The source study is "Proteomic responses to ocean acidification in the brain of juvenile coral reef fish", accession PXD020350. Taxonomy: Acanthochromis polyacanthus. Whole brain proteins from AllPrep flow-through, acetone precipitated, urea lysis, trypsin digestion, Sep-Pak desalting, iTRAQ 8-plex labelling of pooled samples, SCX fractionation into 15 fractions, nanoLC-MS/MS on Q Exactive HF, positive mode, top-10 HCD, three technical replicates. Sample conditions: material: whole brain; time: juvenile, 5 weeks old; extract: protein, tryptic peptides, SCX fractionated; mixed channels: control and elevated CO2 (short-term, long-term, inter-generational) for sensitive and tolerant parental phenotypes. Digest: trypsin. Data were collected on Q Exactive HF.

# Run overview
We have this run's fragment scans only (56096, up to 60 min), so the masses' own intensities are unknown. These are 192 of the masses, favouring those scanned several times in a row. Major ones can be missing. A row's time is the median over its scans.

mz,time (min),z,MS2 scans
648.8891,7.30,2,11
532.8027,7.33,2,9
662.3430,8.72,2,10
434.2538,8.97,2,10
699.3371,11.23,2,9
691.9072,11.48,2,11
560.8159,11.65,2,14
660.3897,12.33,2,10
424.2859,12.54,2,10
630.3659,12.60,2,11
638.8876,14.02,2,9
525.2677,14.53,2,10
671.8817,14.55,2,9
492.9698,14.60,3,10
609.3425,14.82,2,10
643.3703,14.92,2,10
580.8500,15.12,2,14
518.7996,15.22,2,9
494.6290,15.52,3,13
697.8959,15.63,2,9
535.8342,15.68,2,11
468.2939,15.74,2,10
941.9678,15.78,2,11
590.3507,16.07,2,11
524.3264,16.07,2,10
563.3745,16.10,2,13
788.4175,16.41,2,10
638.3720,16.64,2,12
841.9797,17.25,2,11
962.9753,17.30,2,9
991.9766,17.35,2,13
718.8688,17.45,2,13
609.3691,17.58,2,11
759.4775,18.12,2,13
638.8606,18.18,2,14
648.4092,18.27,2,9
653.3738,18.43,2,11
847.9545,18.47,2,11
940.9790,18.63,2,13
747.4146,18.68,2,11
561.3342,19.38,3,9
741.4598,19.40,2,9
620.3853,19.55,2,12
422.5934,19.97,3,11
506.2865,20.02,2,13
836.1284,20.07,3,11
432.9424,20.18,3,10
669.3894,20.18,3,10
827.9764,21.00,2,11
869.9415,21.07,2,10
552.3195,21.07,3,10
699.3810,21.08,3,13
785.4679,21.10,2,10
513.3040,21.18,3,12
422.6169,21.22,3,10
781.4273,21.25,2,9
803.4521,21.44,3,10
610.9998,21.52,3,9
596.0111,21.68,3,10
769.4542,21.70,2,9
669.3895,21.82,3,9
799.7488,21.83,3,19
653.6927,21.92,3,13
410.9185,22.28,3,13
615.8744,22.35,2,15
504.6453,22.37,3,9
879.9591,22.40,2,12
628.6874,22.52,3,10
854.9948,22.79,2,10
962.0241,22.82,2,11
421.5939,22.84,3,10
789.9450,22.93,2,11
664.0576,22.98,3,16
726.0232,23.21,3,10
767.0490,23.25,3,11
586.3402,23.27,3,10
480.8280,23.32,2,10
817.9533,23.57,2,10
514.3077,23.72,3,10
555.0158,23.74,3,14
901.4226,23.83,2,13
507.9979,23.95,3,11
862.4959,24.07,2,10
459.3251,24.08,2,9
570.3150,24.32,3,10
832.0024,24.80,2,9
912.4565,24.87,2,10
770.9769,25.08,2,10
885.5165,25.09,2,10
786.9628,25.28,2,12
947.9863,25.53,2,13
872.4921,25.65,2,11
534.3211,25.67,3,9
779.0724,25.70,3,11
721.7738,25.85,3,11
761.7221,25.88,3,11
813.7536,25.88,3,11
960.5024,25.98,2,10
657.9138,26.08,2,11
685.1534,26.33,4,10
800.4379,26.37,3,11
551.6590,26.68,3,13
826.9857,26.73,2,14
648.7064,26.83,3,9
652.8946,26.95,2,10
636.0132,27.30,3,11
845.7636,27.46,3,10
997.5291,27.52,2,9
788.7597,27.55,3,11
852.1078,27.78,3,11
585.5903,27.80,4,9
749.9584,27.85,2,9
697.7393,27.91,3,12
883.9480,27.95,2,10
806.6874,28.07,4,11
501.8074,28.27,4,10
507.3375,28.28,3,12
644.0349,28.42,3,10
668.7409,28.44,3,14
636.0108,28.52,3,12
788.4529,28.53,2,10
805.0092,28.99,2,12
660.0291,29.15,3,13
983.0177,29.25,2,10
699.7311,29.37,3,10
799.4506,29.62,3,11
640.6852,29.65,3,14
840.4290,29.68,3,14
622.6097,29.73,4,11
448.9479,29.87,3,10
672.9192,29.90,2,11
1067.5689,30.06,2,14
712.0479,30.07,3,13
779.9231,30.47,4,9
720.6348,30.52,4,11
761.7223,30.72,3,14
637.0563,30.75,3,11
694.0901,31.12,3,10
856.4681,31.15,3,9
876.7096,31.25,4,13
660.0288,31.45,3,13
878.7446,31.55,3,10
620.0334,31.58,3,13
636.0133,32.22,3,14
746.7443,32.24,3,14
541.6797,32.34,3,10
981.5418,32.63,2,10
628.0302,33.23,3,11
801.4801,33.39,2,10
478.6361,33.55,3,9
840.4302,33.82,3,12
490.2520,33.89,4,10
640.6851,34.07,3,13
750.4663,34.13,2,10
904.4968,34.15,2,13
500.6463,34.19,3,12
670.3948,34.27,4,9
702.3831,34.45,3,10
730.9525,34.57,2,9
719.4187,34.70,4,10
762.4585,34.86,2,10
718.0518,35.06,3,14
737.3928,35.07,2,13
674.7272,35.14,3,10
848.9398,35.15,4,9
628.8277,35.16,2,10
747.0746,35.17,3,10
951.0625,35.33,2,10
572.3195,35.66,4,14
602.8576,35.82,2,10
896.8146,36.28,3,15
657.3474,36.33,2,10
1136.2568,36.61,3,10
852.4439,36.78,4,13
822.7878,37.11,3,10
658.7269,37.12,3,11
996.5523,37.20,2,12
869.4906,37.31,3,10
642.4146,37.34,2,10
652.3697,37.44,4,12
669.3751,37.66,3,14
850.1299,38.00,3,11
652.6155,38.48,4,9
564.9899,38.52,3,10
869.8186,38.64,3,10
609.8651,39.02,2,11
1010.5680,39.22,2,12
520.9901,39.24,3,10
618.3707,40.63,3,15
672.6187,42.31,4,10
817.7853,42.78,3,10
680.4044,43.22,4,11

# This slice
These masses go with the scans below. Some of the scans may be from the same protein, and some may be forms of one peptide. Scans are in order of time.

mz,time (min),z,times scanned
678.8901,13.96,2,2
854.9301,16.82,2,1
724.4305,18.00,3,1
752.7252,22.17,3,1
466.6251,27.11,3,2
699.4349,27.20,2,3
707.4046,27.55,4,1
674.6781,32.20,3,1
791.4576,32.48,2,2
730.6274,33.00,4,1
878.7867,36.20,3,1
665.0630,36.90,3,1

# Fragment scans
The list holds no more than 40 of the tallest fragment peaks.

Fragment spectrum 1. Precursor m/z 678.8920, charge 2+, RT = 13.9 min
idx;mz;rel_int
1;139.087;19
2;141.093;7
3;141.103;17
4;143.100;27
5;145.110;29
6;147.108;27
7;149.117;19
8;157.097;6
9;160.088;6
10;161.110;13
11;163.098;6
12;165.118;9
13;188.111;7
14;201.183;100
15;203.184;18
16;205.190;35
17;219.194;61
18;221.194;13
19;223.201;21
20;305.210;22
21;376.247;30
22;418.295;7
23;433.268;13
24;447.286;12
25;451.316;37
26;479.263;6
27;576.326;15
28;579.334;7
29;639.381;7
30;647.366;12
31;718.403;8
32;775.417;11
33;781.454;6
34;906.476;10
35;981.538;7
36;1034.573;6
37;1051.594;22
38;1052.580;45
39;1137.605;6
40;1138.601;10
Best hit: (itraq8)-AAEAAGMK(itraq8)
Assignment confidence: very high
Peaks accounted for: tag ion (305.210), b1 (376.247), b2 (447.286), y1 (451.316), b3 (576.326), y3 (639.381), b4 (647.366), b5 (718.403), b6 (775.417), y5 (781.454), b7 (906.476), y7 (981.538)

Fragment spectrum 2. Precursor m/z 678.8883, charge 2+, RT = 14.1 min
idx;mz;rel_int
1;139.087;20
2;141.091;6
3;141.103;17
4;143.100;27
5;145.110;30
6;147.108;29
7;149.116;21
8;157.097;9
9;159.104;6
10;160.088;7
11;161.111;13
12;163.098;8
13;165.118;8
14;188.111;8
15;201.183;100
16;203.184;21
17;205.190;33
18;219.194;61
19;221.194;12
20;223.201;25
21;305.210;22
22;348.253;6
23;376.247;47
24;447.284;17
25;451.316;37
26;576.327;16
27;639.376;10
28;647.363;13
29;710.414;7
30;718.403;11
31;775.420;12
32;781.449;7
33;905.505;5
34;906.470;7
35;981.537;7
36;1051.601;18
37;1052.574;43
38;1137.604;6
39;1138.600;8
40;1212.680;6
Same precursor as scan 1 and at about the same time. Shared peaks include that scan's b3, b4, b5, b6, y1, y3, y5 and y7.
Best hit: (itraq8)-AAEAAGMK(itraq8)
Assignment confidence: very high
Peaks accounted for: tag ion (305.210), a1 (348.253), b1 (376.247), b2 (447.284), y1 (451.316), b3 (576.327), y3 (639.376), b4 (647.363), y4 (710.414), b5 (718.403), b6 (775.420), y5 (781.449), y7 (981.537)

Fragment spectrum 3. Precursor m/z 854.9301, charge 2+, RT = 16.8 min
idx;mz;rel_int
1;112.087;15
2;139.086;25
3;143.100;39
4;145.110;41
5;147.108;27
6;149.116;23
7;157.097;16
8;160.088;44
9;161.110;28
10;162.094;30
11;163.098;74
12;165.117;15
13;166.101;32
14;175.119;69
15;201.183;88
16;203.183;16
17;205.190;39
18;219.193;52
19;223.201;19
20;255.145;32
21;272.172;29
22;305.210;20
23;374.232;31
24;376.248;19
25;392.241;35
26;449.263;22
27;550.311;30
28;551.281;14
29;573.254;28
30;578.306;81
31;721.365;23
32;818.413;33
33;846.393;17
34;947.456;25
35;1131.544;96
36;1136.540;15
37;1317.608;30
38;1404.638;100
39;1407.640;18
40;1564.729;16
Best hit: (itraq8)-SGEPSPENTSFPR
Assignment confidence: high
Peaks accounted for: Imm-R-NH3 (112.087), y1 (175.119), y2-NH3 (255.145), y2 (272.172), b1 (392.241), b2 (449.263), a3 (550.311), b3 (578.306), y6 (721.365), y8 (947.456), y10 (1131.544), y12 (1317.608)

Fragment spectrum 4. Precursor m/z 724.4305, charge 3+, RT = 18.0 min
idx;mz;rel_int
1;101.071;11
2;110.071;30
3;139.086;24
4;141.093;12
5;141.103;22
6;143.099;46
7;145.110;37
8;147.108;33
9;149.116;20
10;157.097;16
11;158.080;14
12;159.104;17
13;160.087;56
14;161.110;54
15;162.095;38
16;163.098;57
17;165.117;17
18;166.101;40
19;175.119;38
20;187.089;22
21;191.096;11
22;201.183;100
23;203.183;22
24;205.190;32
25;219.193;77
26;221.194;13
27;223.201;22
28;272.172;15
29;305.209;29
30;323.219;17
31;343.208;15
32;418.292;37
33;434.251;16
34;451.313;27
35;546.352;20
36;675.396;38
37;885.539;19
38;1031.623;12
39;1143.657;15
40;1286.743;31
Best hit: unidentified

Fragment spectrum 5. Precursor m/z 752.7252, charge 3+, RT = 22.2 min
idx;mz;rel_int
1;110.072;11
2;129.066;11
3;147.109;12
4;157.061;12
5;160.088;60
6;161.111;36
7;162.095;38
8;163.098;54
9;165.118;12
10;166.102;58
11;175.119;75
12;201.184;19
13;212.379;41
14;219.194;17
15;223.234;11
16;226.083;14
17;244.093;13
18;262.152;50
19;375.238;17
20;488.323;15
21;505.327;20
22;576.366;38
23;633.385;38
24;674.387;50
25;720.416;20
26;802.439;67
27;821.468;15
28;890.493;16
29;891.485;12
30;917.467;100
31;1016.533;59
Best hit: (itraq8)-SLAGSTSSSSAVDQGELISR
Assignment confidence: very high
Peaks accounted for: int. AG (129.066), y1 (175.119), int. DQ (244.093), y2 (262.152), y3 (375.238), y4 (488.323), b2 (505.327), b3 (576.366), b4 (633.385), y6 (674.387), b5 (720.416), y7 (802.439), b6 (821.468), b7-H2O (890.493), y8 (917.467), y9 (1016.533)

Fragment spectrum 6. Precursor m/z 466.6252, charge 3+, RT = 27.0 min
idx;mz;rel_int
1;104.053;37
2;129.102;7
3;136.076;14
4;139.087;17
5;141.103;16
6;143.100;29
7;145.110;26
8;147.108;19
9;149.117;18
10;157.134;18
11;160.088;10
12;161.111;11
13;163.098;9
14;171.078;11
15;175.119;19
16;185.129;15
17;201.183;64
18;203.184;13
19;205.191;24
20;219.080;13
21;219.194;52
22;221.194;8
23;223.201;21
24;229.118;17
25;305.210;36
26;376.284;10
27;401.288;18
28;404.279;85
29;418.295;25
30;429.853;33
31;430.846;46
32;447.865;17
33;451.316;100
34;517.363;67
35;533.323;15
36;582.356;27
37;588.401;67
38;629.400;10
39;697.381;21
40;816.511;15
Best hit: (itraq8)-VLALDMK(itraq8)
Assignment confidence: very high
Peaks accounted for: Imm-M (104.053), tag ion (305.210), a1 (376.284), b1 (404.279), y1 (451.316), b2 (517.363), y2 (582.356), b3 (588.401), y3 (697.381), b5 (816.511)

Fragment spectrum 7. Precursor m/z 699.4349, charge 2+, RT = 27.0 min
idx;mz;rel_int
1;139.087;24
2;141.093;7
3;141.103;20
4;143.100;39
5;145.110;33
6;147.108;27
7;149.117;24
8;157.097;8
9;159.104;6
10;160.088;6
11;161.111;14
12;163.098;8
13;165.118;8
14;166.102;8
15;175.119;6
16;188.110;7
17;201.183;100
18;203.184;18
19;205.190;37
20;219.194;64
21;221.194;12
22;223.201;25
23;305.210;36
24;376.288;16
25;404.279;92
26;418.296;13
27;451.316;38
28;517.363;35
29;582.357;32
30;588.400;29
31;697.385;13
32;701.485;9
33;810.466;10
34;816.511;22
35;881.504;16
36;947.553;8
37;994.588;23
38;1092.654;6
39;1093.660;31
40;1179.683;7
Same neutral mass as scan 6, at another charge and at about the same time. Shared peaks include that scan's b1, b2, b3, b5, y1, y2 and y3.
Best hit: (itraq8)-VLALDMK(itraq8)
Assignment confidence: very high
Peaks accounted for: tag ion (305.210), a1 (376.288), b1 (404.279), y1 (451.316), b2 (517.363), y2 (582.357), b3 (588.400), y3 (697.385), b4 (701.485), y4 (810.466), b5 (816.511), y5 (881.504), b6 (947.553), y6 (994.588)

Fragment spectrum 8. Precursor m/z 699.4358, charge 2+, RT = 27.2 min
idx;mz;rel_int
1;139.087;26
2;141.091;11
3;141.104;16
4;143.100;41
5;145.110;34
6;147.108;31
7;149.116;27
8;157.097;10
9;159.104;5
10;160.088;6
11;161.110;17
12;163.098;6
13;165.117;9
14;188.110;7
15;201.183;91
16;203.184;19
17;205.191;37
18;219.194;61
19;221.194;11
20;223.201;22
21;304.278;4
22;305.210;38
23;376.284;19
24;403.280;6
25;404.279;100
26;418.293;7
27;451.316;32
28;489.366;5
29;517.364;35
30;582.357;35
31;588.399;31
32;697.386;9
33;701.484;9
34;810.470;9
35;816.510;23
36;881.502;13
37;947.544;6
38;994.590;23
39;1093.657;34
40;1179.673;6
The same precursor as scan 7 and at about the same time. Shared peaks include that scan's b5, b6, y1, y2, y3, y4, y5 and y6.
Best hit: (itraq8)-VLALDMK(itraq8)
Assignment confidence: very high
Peaks accounted for: tag ion (305.210), a1 (376.284), b1 (404.279), y1 (451.316), a2 (489.366), b2 (517.364), y2 (582.357), b3 (588.399), y3 (697.386), b4 (701.484), y4 (810.470), b5 (816.510), y5 (881.502), b6 (947.544), y6 (994.590)

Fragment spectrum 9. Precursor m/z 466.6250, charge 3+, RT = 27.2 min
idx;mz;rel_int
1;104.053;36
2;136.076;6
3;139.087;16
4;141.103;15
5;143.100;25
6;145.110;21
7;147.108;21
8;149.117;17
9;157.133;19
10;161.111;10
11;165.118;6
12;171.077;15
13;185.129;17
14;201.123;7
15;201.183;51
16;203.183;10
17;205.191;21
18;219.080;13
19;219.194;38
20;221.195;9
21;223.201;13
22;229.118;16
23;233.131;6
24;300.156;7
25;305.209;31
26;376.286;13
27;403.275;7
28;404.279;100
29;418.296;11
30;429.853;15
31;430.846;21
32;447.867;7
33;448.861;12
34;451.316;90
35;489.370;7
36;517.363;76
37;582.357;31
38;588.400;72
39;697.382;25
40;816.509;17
Same precursor as scan 6 and at about the same time. Recurring here: scan 6's b1, b2, b3, b5, y1, y2 and y3.
Best hit: (itraq8)-VLALDMK(itraq8)
Assignment confidence: very high
Peaks accounted for: Imm-M (104.053), int. LA-CO (157.133), int. LA (185.129), int. LD-CO (201.123), int. LD (229.118), int. ALD (300.156), tag ion (305.209), a1 (376.286), b1 (404.279), y1 (451.316), a2 (489.370), b2 (517.363), y2 (582.357), b3 (588.400), y3 (697.382), b5 (816.509)

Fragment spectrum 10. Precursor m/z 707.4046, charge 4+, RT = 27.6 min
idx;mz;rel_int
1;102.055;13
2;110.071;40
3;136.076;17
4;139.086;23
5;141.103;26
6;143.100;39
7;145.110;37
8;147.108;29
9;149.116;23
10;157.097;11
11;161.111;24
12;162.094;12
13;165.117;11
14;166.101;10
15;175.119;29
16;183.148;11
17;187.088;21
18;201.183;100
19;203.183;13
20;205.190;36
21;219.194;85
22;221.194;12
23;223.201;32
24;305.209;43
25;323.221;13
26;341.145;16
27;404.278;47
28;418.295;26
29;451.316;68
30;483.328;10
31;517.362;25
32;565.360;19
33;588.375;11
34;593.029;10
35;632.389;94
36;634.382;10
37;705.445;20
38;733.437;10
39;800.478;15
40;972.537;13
Best hit: (itraq8)-VLDPAGDEDTVAIDK(itraq8)LNK(itraq8) as its M+1 isotope
Assignment confidence: high
Peaks accounted for: Imm-E (102.055), tag ion (305.209), int. DPAG (341.145), b1 (404.278), y1 (451.316), b2 (517.362), y2 (565.360), b3 (632.389), y7²⁺ (705.445), b5 (800.478)

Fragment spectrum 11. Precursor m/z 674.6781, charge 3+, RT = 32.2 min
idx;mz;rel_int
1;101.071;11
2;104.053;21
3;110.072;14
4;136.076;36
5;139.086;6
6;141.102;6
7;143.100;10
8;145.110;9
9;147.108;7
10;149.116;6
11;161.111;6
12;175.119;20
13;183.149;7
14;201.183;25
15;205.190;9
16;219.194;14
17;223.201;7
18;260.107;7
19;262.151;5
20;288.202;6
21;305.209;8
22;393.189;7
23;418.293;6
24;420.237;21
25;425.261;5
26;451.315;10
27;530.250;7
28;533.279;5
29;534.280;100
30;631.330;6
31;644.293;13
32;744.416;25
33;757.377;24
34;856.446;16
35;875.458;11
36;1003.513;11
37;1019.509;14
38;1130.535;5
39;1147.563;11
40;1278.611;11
Best hit: (itraq8)-DNPLMQYVLNHSMR
Assignment confidence: very high
Peaks accounted for: Imm-Q (101.071), Imm-M (104.053), Imm-H (110.072), Imm-Y (136.076), y1 (175.119), int. MQ (260.107), y3 (393.189), b1 (420.237), y4 (530.250), b2 (534.280), b3 (631.330), y5 (644.293), b4 (744.416), y6 (757.377), y7 (856.446), b5 (875.458), b6 (1003.513), y8 (1019.509), y9-NH3 (1130.535), y9 (1147.563), y10 (1278.611)

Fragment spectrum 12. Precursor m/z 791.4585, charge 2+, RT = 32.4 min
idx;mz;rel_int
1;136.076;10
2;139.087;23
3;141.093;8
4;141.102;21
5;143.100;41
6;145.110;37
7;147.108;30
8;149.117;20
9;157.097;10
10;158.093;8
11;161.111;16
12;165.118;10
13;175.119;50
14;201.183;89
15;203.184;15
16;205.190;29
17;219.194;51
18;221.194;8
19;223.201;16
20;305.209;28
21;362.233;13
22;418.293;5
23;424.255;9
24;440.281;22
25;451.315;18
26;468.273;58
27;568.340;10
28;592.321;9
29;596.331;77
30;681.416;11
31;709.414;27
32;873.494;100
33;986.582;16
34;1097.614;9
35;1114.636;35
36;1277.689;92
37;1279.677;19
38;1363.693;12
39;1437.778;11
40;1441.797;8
Best hit: (itraq8)-YQIPALAAAGFR
Assignment confidence: high
Peaks accounted for: Imm-Y (136.076), y1-NH3 (158.093), y1 (175.119), int. PALAA (424.255), a1 (440.281), b1 (468.273), a2 (568.340), y6 (592.321), b2 (596.331), a3 (681.416), b3 (709.414), y9 (873.494), y10 (986.582), y11-NH3 (1097.614), y11 (1114.636)

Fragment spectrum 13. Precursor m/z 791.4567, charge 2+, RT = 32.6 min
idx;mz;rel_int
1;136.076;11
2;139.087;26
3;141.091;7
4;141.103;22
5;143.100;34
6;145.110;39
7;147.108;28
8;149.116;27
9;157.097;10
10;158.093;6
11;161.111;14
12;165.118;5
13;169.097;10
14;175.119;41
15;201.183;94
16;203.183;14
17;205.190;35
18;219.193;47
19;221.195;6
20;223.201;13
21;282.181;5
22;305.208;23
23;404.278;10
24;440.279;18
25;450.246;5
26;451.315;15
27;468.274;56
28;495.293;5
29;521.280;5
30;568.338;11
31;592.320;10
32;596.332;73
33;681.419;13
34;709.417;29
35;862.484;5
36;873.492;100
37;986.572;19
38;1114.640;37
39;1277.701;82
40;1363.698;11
Same precursor as scan 12 and at about the same time. Recurring here: scan 12's b1, b2, b3, y1, y6, y9, y10 and y11.
Best hit: (itraq8)-YQIPALAAAGFR
Assignment confidence: very high
Peaks accounted for: Imm-Y (136.076), int. PA-CO (141.103), y1-NH3 (158.093), int. PA (169.097), y1 (175.119), int. IPA (282.181), a1 (440.279), y4 (450.246), b1 (468.274), int. PALAAA (495.293), y5 (521.280), a2 (568.338), y6 (592.320), b2 (596.332), a3 (681.419), b3 (709.417), y9 (873.492), y10 (986.572), y11 (1114.640)

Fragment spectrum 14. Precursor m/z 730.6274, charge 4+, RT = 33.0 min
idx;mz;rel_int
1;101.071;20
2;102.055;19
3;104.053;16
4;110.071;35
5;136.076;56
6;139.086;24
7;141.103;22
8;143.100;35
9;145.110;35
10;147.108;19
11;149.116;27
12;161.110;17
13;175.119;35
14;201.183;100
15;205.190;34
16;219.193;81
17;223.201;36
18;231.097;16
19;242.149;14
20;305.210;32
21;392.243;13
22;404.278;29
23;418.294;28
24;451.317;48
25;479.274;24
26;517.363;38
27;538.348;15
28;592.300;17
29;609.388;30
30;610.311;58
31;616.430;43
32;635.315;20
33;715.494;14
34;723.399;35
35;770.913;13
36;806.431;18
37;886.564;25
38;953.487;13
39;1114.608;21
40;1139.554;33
Best hit: (itraq8)-SSMLTEADLQYYVSQYK(itraq8)ER
Assignment confidence: high
Peaks accounted for: Imm-Q (101.071), Imm-E (102.055), Imm-M (104.053), Imm-Y (136.076), y1 (175.119), tag ion (305.210), b1 (392.243), b2 (479.274), b3-H2O (592.300), b3 (610.311), b4 (723.399), b5-H2O (806.431), b6 (953.487), y6 (1114.608), b8 (1139.554)

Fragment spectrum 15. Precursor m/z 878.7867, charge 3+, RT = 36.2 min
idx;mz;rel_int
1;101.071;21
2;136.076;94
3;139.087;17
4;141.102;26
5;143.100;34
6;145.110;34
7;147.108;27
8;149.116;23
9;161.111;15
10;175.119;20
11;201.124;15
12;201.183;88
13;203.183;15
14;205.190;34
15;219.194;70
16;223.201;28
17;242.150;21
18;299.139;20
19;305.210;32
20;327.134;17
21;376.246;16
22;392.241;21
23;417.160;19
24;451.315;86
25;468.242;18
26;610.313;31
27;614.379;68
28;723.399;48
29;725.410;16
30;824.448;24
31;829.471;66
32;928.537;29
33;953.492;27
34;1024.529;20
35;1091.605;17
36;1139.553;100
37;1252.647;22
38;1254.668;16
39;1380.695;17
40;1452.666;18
Against scan 14, the neutral mass is about 285.14 Da lighter. Shared peaks include scan 14's b1, b3, b4, b6 and b8. Shifted by that mass: that scan's y6 to 829.471 (y4 here).
Best hit: (itraq8)-SSMLTEADLQYYVSQYK(itraq8)
Assignment confidence: very high
Peaks accounted for: Imm-Q (101.071), Imm-Y (136.076), int. LQ (242.150), int. YY-CO (299.139), tag ion (305.210), int. YY (327.134), b1 (392.241), int. TEAD (417.160), y1 (451.315), b3 (610.313), y2 (614.379), b4 (723.399), y3-NH3 (725.410), b5 (824.448), y4 (829.471), y5 (928.537), b6 (953.492), b7 (1024.529), y6 (1091.605), b8 (1139.553), b9 (1252.647), y7 (1254.668), b10 (1380.695)

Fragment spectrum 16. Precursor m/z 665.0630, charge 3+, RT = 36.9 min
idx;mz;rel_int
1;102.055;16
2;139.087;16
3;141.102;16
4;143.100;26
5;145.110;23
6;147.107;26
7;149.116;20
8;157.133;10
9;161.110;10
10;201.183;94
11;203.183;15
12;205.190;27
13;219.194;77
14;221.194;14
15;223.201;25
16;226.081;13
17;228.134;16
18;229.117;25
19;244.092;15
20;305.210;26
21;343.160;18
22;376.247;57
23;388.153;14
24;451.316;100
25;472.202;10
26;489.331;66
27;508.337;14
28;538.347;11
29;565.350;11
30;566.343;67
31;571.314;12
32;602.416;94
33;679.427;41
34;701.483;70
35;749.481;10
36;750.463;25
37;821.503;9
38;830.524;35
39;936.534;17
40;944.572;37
Best hit: (itraq8)-AILVENLDAALDK(itraq8)
Assignment confidence: very high
Peaks accounted for: Imm-E (102.055), int. EN-H2O (226.081), int. NL (228.134), int. VE (229.117), int. EN (244.092), tag ion (305.210), int. VEN (343.160), b1 (376.247), y1 (451.316), int. ENLD (472.202), b2 (489.331), y2 (566.343), b3 (602.416), y3 (679.427), b4 (701.483), y4 (750.463), y5 (821.503), b5 (830.524), y6 (936.534), b6 (944.572)

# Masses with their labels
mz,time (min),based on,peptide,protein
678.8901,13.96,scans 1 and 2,(itraq8)-AAEAAGMK(itraq8),"Epoxide hydrolase 2, cytoplasmic (A0A3Q1GP77)"
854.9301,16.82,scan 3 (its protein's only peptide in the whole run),(itraq8)-SGEPSPENTSFPR,CDC42 effector protein (Rho GTPase binding) 4a (A0A3Q1G9M1) (rests on one peptide)
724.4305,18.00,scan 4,unlabelled,-
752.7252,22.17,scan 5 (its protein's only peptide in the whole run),(itraq8)-SLAGSTSSSSAVDQGELISR,Eukaryotic translation elongation factor 1 delta b (guanine nucleotide exchange protein) (A0A3Q1GU27) (rests on one peptide)
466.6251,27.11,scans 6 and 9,(itraq8)-VLALDMK(itraq8),"Epoxide hydrolase 2, cytoplasmic (A0A3Q1GP77)"
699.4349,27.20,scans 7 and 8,(itraq8)-VLALDMK(itraq8),"Epoxide hydrolase 2, cytoplasmic (A0A3Q1GP77)"
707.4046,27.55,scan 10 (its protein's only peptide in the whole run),(itraq8)-VLDPAGDEDTVAIDK(itraq8)LNK(itraq8) as its M+1 isotope,Catechol-O-methyltransferase domain containing 1 (A0A3Q1FFV4) (rests on one peptide)
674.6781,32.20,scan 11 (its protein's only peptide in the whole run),(itraq8)-DNPLMQYVLNHSMR,Catechol-O-methyltransferase domain containing 1 (A0A3Q1FFV4) (rests on one peptide)
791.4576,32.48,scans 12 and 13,(itraq8)-YQIPALAAAGFR,"Epoxide hydrolase 2, cytoplasmic (A0A3Q1GP77)"
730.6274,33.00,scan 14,(itraq8)-SSMLTEADLQYYVSQYK(itraq8)ER,"Epoxide hydrolase 2, cytoplasmic (A0A3Q1GP77)"
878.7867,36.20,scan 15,(itraq8)-SSMLTEADLQYYVSQYK(itraq8),"Epoxide hydrolase 2, cytoplasmic (A0A3Q1GP77)"
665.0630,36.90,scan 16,(itraq8)-AILVENLDAALDK(itraq8),"Epoxide hydrolase 2, cytoplasmic (A0A3Q1GP77)"

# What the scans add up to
- Scans 1, 2, 6, 7, 8, 9, 12, 13, 14, 15 and 16: 6 peptides of Epoxide hydrolase 2, cytoplasmic (A0A3Q1GP77). These scans cover residues 138-158, 221-239 and 371-389 of its 422 residues.
- Scans 10 and 11: 2 peptides of Catechol-O-methyltransferase domain containing 1 (A0A3Q1FFV4). These scans cover residues 46-59 and 214-231 of its 256 residues.